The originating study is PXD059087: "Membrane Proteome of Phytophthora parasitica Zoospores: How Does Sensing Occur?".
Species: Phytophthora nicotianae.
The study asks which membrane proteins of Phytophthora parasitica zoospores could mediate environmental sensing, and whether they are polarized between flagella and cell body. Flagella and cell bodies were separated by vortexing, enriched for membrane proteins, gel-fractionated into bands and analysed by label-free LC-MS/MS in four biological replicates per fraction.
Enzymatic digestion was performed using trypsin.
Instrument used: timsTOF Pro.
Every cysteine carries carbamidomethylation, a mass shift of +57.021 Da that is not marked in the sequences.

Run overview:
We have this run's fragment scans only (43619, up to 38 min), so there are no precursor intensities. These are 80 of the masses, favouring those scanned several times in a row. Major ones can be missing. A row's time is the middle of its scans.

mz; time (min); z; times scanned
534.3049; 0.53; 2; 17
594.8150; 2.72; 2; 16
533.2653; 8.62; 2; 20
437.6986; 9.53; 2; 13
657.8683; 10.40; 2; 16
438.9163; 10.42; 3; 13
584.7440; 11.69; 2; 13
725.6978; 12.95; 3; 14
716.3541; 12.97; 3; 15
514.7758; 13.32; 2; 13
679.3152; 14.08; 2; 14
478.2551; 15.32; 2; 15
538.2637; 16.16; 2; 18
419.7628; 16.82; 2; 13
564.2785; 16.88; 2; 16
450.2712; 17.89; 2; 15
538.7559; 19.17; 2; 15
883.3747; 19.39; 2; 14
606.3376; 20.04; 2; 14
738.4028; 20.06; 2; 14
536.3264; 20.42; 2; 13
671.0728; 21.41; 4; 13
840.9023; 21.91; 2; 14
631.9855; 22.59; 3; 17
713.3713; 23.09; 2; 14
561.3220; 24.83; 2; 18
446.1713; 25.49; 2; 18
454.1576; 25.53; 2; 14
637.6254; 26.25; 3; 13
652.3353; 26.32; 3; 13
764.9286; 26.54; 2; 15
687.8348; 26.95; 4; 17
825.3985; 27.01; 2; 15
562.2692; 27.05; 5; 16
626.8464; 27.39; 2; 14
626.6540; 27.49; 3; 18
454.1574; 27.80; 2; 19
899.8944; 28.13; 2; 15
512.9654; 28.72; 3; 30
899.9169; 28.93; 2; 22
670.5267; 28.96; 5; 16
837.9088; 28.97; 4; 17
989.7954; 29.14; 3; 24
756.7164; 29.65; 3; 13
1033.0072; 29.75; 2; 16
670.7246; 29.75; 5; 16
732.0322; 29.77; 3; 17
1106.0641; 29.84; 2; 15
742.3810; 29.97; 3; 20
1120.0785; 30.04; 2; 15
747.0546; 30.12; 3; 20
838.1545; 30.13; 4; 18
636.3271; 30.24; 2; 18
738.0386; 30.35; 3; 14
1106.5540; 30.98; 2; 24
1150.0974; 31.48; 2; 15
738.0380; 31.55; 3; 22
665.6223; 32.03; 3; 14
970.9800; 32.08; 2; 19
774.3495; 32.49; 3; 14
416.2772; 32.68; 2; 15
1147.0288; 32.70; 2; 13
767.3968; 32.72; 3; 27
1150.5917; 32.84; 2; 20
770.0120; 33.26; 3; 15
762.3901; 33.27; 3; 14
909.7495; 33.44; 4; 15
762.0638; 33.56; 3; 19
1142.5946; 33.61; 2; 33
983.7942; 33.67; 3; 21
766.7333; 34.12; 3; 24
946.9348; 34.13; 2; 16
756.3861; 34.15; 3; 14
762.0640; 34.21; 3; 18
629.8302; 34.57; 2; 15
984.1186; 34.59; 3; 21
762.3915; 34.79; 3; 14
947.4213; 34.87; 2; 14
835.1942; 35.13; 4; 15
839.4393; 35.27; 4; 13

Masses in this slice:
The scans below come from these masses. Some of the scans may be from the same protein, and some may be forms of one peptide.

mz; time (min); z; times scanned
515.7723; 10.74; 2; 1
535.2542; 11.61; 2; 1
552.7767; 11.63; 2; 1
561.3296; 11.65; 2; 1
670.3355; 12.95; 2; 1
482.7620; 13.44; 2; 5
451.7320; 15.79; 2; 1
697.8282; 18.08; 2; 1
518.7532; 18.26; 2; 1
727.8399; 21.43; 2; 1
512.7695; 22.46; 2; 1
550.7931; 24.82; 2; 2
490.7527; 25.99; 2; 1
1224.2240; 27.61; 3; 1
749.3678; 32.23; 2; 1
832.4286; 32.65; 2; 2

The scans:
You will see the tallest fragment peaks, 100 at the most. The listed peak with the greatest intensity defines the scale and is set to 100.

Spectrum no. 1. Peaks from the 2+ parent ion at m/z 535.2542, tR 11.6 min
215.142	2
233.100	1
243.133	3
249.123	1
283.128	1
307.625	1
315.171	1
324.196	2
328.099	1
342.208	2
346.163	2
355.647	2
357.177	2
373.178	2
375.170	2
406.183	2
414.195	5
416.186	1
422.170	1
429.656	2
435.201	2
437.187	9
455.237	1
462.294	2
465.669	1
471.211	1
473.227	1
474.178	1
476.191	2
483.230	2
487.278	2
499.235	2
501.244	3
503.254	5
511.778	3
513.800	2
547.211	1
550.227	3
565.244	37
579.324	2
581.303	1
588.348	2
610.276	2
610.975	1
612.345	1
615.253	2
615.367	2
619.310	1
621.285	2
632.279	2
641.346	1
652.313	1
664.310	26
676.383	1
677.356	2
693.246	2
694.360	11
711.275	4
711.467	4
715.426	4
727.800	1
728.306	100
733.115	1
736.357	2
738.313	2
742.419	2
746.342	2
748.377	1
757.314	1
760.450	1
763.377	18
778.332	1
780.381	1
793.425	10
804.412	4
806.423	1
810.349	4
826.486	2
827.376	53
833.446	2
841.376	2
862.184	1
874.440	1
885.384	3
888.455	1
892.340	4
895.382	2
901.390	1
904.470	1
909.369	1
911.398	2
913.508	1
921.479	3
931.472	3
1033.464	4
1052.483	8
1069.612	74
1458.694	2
Interpreted peaks:
| m/z | ion |
|---|---|
| 728.306 | y5 |
| 827.376 | y6 |
| 565.244 | y4 |
| 664.310 | y5-CH4SO |
| 763.377 | y6-CH4SO |
| 437.187 | y3 |
| 503.254 | precursor-CH4SO^2 |
| 414.195 | y6^2 |
| 810.349 | y6-NH3 |
| 711.275 | y5-NH3 |
| 501.244 | y4-CH4SO |
| 243.133 | b2 |
| 215.142 | a2 |
| 895.382 | b7 |
| 324.196 | b3-H2O |
| 355.647 | y5-H2O^2 |
| 342.208 | b3 |
| 780.381 | b6 |
| 283.128 | y4^2 |
Putative peptide: ELVYQM[Oxidation]DR
Confidence in the match: 98%
Source protein: EF-hand domain-containing protein (L917_07749, W2LA35)

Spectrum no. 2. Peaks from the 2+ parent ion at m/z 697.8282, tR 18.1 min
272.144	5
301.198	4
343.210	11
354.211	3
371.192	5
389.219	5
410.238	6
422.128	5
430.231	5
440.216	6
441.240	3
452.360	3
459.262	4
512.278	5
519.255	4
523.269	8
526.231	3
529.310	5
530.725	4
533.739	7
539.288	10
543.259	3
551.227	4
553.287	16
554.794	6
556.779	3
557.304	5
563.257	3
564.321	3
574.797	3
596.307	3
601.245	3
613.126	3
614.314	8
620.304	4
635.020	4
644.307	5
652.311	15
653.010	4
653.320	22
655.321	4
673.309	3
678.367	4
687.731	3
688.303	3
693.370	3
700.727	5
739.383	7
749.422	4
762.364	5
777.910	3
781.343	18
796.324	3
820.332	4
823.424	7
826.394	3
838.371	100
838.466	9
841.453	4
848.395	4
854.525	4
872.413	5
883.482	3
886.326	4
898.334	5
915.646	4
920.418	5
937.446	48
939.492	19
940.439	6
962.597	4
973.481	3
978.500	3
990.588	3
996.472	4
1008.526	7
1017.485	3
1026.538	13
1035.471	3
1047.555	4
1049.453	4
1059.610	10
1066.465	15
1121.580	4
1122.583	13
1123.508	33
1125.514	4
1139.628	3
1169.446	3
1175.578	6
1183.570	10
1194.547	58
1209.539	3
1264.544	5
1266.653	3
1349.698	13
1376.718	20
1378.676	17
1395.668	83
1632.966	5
Interpreted peaks:
| m/z | ion |
|---|---|
| 838.371 | y7 |
| 1194.547 | y11 |
| 937.446 | y8 |
| 1123.508 | y10 |
| 781.343 | y6 |
| 1066.465 | y9 |
| 652.311 | y5 |
| 539.288 | b6-H2O |
| 523.269 | y4 |
| 614.314 | b7 |
| 533.739 | y9^2 |
| 440.216 | b5-H2O |
| 920.418 | y8-NH3 |
| 872.413 | b9 |
| 557.304 | b6 |
| 371.192 | int. LAGE |
| 1049.453 | y9-NH3 |
| 596.307 | b7-H2O |
| 1035.471 | b10 |
Putative peptide: SLAGEVGEEYNAR
Confidence in the match: 99%
Source protein: 26S proteasome non-ATPase regulatory subunit 2 (AM587_10011045, A0A0W8C925)

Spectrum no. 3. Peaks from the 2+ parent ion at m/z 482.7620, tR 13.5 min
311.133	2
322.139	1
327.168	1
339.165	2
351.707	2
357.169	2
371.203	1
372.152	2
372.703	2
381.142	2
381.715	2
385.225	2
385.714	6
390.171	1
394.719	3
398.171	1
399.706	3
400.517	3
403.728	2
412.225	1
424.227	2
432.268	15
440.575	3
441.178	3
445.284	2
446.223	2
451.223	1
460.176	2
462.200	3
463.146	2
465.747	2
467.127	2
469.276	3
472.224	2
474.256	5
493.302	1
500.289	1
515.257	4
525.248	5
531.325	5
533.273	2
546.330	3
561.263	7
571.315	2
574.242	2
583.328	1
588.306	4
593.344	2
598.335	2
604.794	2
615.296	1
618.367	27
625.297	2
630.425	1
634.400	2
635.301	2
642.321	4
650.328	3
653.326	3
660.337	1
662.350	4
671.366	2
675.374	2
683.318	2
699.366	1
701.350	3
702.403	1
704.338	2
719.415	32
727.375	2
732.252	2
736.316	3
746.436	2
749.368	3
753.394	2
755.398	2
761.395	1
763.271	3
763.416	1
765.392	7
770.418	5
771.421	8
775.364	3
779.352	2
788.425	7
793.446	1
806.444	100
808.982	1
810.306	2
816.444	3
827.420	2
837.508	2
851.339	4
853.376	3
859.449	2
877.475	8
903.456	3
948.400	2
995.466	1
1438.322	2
Interpreted peaks:
| m/z | ion |
|---|---|
| 806.444 | y7 |
| 719.415 | y6 |
| 618.367 | y5 |
| 432.268 | y3 |
| 877.475 | y8 |
| 788.425 | y7-H2O |
| 531.325 | y4 |
| 474.256 | precursor-NH3^2 |
| 515.257 | b6-H2O |
| 394.719 | y7-H2O^2 |
| 403.728 | y7^2 |
| 385.225 | int. VWV |
Putative peptide: SASTSVWVK
Confidence in the match: 99%
Source protein: EGF-like domain-containing protein (L915_02697, W2JPG4)

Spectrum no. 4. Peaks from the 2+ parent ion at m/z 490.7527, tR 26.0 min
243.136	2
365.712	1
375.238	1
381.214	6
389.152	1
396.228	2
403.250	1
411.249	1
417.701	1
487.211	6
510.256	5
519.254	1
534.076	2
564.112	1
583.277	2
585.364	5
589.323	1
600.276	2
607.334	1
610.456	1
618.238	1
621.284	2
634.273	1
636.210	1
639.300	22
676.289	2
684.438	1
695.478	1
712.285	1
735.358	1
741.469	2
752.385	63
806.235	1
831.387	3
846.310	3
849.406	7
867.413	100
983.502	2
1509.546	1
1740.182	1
Interpreted peaks:
| m/z | ion |
|---|---|
| 867.413 | y7 |
| 752.385 | y6 |
| 639.300 | y5 |
| 849.406 | y7-H2O |
| 381.214 | y3 |
| 510.256 | y4 |
| 621.284 | y5-H2O |
| 243.136 | int. LE |
| 735.358 | y6-NH3 |
Putative peptide: IDLEEFSK
Confidence in the match: 99%
Source protein: EF-hand domain-containing protein (L917_07749, W2LA35)

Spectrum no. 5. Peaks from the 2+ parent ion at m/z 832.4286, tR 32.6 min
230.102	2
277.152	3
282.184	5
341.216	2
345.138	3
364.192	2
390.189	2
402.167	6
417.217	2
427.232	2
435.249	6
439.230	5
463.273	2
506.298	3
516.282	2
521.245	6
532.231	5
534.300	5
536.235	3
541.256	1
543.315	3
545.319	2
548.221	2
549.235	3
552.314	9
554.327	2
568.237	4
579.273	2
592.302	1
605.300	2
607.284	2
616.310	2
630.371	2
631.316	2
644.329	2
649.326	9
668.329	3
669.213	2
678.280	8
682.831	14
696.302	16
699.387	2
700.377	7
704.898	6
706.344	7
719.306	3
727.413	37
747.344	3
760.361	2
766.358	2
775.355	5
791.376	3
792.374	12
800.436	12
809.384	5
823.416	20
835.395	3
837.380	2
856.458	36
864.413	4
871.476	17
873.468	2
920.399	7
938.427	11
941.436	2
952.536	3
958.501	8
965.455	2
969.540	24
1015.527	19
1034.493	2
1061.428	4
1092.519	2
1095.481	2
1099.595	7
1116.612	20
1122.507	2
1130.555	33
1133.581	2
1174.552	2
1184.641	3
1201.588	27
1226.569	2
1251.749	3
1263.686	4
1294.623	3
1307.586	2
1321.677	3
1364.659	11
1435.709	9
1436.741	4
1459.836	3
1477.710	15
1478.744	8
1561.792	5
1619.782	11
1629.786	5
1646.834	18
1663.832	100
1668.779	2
Interpreted peaks:
| m/z | ion |
|---|---|
| 1663.832 | precursor |
| 1130.555 | y10 |
| 1201.588 | y11 |
| 823.416 | precursor-H2O^2 |
| 1015.527 | y9 |
| 871.476 | y7 |
| 682.831 | y12^2 |
| 800.436 | y6 |
| 1364.659 | y12 |
| 649.326 | b6 |
| 552.314 | y4 |
| 958.501 | y8 |
| 706.344 | b7 |
| 534.300 | b5 |
| 282.184 | b3-H2O |
| 775.355 | b8-H2O |
| 439.230 | y3 |
| 864.413 | b9 |
| 506.298 | a5 |
| 516.282 | b5-H2O |
| 699.387 | y5 |
| 965.455 | b10 |
| 427.232 | y7-H2O^2 |
| 631.316 | b6-H2O |
| 592.302 | y11-H2O^2 |
Putative peptide: VSLYADGSATFLTYR
Confidence in the match: 99%
Source protein: Ig-like domain-containing protein (L914_20697, W2M611)

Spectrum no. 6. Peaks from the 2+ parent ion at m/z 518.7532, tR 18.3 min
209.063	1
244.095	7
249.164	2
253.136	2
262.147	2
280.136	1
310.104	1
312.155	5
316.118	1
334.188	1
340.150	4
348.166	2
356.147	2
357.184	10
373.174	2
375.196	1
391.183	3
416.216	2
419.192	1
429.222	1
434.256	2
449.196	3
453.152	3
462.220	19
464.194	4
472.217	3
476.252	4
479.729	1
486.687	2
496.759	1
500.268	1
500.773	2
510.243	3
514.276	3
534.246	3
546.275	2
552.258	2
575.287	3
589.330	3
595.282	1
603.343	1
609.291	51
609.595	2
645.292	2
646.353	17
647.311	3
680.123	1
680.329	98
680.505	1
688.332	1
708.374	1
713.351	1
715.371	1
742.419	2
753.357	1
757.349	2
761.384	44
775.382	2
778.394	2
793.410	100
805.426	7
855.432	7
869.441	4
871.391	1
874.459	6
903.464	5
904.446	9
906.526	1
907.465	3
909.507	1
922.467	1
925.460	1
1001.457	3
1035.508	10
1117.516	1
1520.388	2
Interpreted peaks:
| m/z | ion |
|---|---|
| 793.410 | y7 |
| 680.329 | y6 |
| 609.291 | y5 |
| 462.220 | y4 |
| 357.184 | b3 |
| 904.446 | y8-NH3 |
| 244.095 | b2 |
| 903.464 | y8-H2O |
| 340.150 | b3-NH3 |
| 510.243 | precursor-NH3^2 |
| 391.183 | y3 |
| 575.287 | b5 |
| 757.349 | b7-H2O |
| 373.174 | y3-H2O |
| 419.192 | int. AFAE |
| 316.118 | int. AED |
Putative peptide: DQLAFAEDK
Confidence in the match: 95%
Source protein: TIR domain-containing protein (L917_00184, W2M1M0)

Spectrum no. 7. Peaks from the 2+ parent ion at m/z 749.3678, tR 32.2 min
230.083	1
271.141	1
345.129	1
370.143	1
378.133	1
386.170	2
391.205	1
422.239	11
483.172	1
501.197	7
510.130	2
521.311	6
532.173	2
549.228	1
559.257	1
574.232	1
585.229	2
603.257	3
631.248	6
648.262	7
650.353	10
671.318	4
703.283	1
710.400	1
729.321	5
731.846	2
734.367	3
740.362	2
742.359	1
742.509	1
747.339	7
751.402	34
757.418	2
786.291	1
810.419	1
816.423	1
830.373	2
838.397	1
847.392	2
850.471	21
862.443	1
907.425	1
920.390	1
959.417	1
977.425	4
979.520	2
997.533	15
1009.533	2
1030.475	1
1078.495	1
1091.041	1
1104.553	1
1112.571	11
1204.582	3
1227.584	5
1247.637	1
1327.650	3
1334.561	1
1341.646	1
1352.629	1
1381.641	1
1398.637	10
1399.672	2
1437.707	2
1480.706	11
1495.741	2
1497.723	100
Interpreted peaks:
| m/z | ion |
|---|---|
| 1497.723 | precursor |
| 751.402 | y6 |
| 850.471 | y7 |
| 997.533 | y8 |
| 422.239 | y3 |
| 1112.571 | y9 |
| 1398.637 | y12 |
| 650.353 | y5 |
| 501.197 | b5 |
| 747.339 | b7 |
| 648.262 | b6 |
| 521.311 | y4 |
| 631.248 | b6-NH3 |
| 1227.584 | y10 |
| 729.321 | b7-H2O |
| 671.318 | y11^2 |
| 977.425 | b9 |
| 734.367 | y6-NH3 |
| 740.362 | precursor-H2O^2 |
| 386.170 | b4 |
| 979.520 | y8-H2O |
| 830.373 | b8-H2O |
| 271.141 | b3 |
| 378.133 | int. DDF |
| 1381.641 | y12-NH3 |
| 959.417 | b9-H2O |
| 1341.646 | y11 |
Putative peptide: VGNDDFVTEVFQK
Confidence in the match: 99%
Source protein: 26S proteasome non-ATPase regulatory subunit 2 (AM587_10011045, A0A0W8C925)

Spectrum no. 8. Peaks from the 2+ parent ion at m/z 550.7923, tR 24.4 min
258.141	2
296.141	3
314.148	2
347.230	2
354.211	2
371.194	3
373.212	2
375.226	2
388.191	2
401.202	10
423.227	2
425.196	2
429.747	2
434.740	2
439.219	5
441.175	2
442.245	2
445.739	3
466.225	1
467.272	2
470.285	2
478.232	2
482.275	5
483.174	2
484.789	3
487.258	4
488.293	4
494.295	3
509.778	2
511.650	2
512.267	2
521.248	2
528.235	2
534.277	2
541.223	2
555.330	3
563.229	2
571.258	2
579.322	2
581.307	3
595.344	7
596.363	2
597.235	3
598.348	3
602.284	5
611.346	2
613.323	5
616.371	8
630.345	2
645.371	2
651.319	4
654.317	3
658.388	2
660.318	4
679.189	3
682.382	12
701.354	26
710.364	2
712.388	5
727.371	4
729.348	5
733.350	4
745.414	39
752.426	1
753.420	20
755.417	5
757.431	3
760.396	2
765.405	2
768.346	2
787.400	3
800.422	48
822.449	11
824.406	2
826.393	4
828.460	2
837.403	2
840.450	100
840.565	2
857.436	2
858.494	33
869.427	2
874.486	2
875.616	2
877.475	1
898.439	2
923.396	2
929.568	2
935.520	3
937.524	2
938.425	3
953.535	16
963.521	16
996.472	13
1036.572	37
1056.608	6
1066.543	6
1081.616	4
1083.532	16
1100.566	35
Interpreted peaks:
| m/z | ion |
|---|---|
| 840.450 | y8 |
| 1100.566 | precursor |
| 753.420 | y7 |
| 953.535 | y9 |
| 682.382 | y6 |
| 822.449 | y8-H2O |
| 595.344 | y5 |
| 494.295 | y4 |
| 935.520 | y9-H2O |
| 347.230 | y3 |
Putative peptide: M[Oxidation]LSASTFSLK
Confidence in the match: 99%
Source protein: EGF-like domain-containing protein (L915_02697, W2JPG4)
Probably co-isolated: NWVVYYEK, 2+, precursor 550.78. Ions: y3 439.219, y4 602.284, y5 701.354, y6 800.422

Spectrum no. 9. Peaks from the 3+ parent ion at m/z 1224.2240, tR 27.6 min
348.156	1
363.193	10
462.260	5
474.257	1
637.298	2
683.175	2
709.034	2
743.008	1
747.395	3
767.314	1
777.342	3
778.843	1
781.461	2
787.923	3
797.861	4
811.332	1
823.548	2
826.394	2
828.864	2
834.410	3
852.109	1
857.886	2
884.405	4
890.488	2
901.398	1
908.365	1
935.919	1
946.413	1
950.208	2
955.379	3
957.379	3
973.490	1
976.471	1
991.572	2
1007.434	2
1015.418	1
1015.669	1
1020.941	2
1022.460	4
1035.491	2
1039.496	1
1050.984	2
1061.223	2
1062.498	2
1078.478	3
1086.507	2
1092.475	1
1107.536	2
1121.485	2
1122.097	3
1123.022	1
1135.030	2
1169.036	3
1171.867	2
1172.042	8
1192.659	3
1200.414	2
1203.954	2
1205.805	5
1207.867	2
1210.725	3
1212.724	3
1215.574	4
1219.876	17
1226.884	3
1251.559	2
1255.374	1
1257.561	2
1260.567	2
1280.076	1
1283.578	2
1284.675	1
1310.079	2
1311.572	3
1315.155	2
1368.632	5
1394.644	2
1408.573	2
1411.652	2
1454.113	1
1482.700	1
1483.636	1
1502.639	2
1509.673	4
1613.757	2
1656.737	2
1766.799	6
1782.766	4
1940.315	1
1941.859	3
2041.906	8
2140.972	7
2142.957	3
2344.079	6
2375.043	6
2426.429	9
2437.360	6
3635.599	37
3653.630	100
Interpreted peaks: -
Putative peptide: unassigned

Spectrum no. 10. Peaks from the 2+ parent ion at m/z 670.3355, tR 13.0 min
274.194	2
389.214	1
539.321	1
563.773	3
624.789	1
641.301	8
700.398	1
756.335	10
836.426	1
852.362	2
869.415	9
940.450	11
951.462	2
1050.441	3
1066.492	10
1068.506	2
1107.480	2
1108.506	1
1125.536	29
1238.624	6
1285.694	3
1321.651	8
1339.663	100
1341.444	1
Interpreted peaks:
| m/z | ion |
|---|---|
| 1339.663 | precursor |
| 1125.536 | y10 |
| 940.450 | y8 |
| 1066.492 | b10 |
| 756.335 | y6 |
| 869.415 | y7 |
| 641.301 | y5 |
| 1238.624 | y11 |
| 1068.506 | y9 |
| 951.462 | b9 |
| 1108.506 | y10-NH3 |
| 389.214 | y3 |
| 836.426 | b8 |
Putative peptide: TLGQALDHDDVR
Confidence in the match: 99%
Source protein: EF-hand domain-containing protein (L917_07749, W2LA35)

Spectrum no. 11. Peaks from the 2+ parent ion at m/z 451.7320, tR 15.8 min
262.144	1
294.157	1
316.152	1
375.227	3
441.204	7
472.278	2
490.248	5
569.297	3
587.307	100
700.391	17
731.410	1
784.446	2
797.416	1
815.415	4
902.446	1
Interpreted peaks:
| m/z | ion |
|---|---|
| 587.307 | y5 |
| 700.391 | y6 |
| 441.204 | int. DIPD |
| 490.248 | y4 |
| 815.415 | y7 |
| 375.227 | y3 |
| 569.297 | y5-H2O |
| 902.446 | precursor |
| 316.152 | b3 |
| 294.157 | y5^2 |
| 797.416 | y7-H2O |
| 262.144 | y2 |
Putative peptide: SDIPDIDK
Confidence in the match: 99%
Source protein: Autophagy-related protein (AM587_10017460, W2IIG0)

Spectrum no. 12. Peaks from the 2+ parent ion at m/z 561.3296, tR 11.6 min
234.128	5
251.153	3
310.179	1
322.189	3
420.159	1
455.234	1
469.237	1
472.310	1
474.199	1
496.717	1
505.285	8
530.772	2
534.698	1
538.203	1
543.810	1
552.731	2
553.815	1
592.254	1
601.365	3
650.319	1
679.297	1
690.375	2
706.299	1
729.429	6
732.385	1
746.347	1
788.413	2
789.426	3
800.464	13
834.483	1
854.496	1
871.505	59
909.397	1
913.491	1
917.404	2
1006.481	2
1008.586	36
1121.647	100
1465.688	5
Interpreted peaks:
| m/z | ion |
|---|---|
| 1121.647 | precursor |
| 871.505 | y8 |
| 800.464 | y7 |
| 729.429 | y6 |
| 251.153 | b2 |
| 322.189 | b3 |
| 601.365 | y5 |
| 650.319 | b6 |
Putative peptide: IHAAQEAILR
Confidence in the match: 80%
Alternative assignments: another sequence or form (confidence 20%)
Source protein: TIR domain-containing protein (L917_00184, W2M1M0), if the peptide is right

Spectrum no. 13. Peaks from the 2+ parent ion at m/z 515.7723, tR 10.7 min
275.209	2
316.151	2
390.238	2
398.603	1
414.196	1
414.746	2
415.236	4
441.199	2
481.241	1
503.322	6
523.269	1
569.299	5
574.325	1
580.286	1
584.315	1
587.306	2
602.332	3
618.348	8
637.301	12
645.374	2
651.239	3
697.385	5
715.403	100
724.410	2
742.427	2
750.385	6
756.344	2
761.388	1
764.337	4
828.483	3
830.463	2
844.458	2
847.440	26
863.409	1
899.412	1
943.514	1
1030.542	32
Compared with scan 11, the neutral mass is about 128.08 Da heavier. Shared peaks include that scan's b3. Shifted by that mass: that scan's y5 to 715.403 (y6 here), y6 to 828.483 (y7 here), y7 to 943.514 (y8 here).
Interpreted peaks:
| m/z | ion |
|---|---|
| 715.403 | y6 |
| 1030.542 | precursor |
| 618.348 | y5 |
| 503.322 | y4 |
| 697.385 | y6-H2O |
| 569.299 | int. PDIDK |
| 828.483 | y7 |
| 275.209 | y2 |
| 441.199 | int. DIPD |
| 390.238 | y3 |
| 756.344 | b7 |
| 414.746 | y7^2 |
| 316.151 | b3 |
| 943.514 | y8 |
Putative peptide: SDIPDIDKK
Confidence in the match: 99%
Source protein: Autophagy-related protein (AM587_10017460, W2IIG0)

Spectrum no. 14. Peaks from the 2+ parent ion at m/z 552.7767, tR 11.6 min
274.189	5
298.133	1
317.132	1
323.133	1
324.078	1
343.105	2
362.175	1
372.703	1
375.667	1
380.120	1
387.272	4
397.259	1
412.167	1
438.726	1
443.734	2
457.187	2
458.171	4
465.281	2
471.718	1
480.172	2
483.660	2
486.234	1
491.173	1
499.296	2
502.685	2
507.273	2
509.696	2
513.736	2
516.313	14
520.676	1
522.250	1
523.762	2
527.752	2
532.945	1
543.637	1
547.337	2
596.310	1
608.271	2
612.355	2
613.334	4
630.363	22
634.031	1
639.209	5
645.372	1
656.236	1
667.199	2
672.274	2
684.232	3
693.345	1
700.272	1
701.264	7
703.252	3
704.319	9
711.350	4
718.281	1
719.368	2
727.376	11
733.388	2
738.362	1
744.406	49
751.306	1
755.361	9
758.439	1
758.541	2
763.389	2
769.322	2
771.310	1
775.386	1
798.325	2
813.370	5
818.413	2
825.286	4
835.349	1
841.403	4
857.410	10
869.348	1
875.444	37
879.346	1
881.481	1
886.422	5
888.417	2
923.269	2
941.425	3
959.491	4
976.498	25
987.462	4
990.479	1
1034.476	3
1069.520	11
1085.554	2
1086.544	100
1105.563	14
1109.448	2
Interpreted peaks:
| m/z | ion |
|---|---|
| 744.406 | y6 |
| 875.444 | y7 |
| 976.498 | y8 |
| 630.363 | y5 |
| 516.313 | y4 |
| 727.376 | y6-NH3 |
| 701.264 | b6-NH3 |
| 274.189 | y2 |
| 813.370 | b7-H2O |
| 387.272 | y3 |
| 613.334 | y5-NH3 |
| 458.171 | b4-NH3 |
| 612.355 | y5-H2O |
| 499.296 | y4-NH3 |
| 457.187 | b4-H2O |
| 718.281 | b6 |
| 700.272 | b6-H2O |
| 372.703 | y6^2 |
Putative peptide: QTMNNELVR
Confidence in the match: 99%
Source protein: TIR domain-containing protein (L917_00184, W2M1M0)

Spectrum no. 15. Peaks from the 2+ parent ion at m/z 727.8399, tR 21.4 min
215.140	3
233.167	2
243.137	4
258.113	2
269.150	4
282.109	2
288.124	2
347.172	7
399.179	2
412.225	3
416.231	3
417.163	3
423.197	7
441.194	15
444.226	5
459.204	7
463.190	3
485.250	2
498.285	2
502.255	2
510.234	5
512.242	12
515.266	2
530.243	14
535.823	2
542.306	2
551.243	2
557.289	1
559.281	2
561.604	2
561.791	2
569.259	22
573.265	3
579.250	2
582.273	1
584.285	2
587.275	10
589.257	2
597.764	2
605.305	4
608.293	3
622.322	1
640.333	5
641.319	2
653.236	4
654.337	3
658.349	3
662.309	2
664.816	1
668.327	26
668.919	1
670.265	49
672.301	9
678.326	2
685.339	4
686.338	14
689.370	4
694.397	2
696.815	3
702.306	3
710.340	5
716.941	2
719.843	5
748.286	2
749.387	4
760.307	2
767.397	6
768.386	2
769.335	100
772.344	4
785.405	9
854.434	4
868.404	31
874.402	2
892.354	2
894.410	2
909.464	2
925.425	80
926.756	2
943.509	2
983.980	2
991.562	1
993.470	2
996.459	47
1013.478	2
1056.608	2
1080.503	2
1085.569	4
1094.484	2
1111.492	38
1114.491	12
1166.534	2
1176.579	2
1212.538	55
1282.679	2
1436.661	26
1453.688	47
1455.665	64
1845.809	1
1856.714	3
Interpreted peaks:
| m/z | ion |
|---|---|
| 769.335 | y6 |
| 925.425 | y8 |
| 1212.538 | y11 |
| 670.265 | y5 |
| 996.459 | y9 |
| 1111.492 | y10 |
| 868.404 | y7 |
| 668.327 | b7-H2O |
| 569.259 | b6-H2O |
| 441.194 | b4-H2O |
| 686.338 | b7 |
| 530.243 | b5 |
| 512.242 | b5-H2O |
| 587.275 | b6 |
| 785.405 | b8 |
| 459.204 | b4 |
| 347.172 | y3 |
| 767.397 | b8-H2O |
| 510.234 | y4 |
| 653.236 | y5-NH3 |
| 243.137 | b2 |
| 215.140 | a2 |
| 658.349 | a7 |
| 502.255 | a5 |
| 597.764 | y11-H2O^2 |
Putative peptide: ELTDAGVVCYGDR
Confidence in the match: 99%
Source protein: TIR domain-containing protein (L917_00184, W2M1M0)

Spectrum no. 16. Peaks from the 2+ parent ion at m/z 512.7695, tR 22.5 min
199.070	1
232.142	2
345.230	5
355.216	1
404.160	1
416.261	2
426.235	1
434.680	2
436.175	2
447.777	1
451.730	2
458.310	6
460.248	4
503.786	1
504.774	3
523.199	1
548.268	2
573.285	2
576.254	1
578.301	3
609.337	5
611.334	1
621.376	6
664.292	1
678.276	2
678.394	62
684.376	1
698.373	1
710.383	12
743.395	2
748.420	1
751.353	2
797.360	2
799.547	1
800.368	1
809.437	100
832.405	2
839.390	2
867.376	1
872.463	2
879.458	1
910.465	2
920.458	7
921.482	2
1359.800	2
Interpreted peaks:
| m/z | ion |
|---|---|
| 809.437 | y7 |
| 678.394 | y6 |
| 920.458 | y8-NH3 |
| 458.310 | y4 |
| 621.376 | y5 |
| 345.230 | y3 |
| 832.405 | b8-H2O |
| 232.142 | y2 |
| 199.070 | b2-NH3 |
| 404.160 | b4 |
Putative peptide: SQMGYILGR
Confidence in the match: 99%
Source protein: 26S proteasome non-ATPase regulatory subunit 2 (AM587_10011045, A0A0W8C925)

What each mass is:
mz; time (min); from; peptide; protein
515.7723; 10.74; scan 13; SDIPDIDKK; Autophagy-related protein (W2IIG0)
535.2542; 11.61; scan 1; ELVYQM[Oxidation]DR; EF-hand domain-containing protein (W2LA35)
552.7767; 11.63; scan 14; QTMNNELVR; TIR domain-containing protein (W2M1M0)
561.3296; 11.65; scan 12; IHAAQEAILR (uncertain); TIR domain-containing protein (W2M1M0), if the peptide is right
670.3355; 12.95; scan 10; TLGQALDHDDVR; EF-hand domain-containing protein (W2LA35)
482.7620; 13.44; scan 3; SASTSVWVK; EGF-like domain-containing protein (W2JPG4)
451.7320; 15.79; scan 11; SDIPDIDK; Autophagy-related protein (W2IIG0)
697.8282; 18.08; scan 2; SLAGEVGEEYNAR; 26S proteasome non-ATPase regulatory subunit 2 (A0A0W8C925)
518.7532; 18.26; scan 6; DQLAFAEDK; TIR domain-containing protein (W2M1M0)
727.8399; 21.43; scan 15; ELTDAGVVCYGDR; TIR domain-containing protein (W2M1M0)
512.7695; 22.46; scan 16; SQMGYILGR; 26S proteasome non-ATPase regulatory subunit 2 (A0A0W8C925)
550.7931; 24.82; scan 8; M[Oxidation]LSASTFSLK; EGF-like domain-containing protein (W2JPG4)
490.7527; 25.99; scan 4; IDLEEFSK; EF-hand domain-containing protein (W2LA35)
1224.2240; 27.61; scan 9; unknown; -
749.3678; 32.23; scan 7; VGNDDFVTEVFQK; 26S proteasome non-ATPase regulatory subunit 2 (A0A0W8C925)
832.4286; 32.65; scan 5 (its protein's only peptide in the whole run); VSLYADGSATFLTYR; Ig-like domain-containing protein (W2M611) (rests on one peptide)

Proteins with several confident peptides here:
- Scans 1, 4 and 10: 3 peptides of EF-hand domain-containing protein (L917_07749, W2LA35). These scans cover residues 759-778 and 784-791 of its 798 residues.
- Scans 2, 7 and 16: 3 peptides of 26S proteasome non-ATPase regulatory subunit 2 (AM587_10011045, A0A0W8C925). These scans cover residues 160-172, 277-289 and 297-305 of its 1374 residues.
- Scans 3 and 8: 2 peptides of EGF-like domain-containing protein (L915_02697, W2JPG4). These scans cover residues 261-269 and 409-418 of its 578 residues.
- Scans 6, 14 and 15: 3 peptides of TIR domain-containing protein (L917_00184, W2M1M0). These scans cover residues 1040-1052 and 1083-1100 of its 1252 residues. Scan 12 may belong here too.
- Scans 11 and 13: 2 peptides of Autophagy-related protein (AM587_10017460, W2IIG0). These scans cover residues 38-46 of its 116 residues.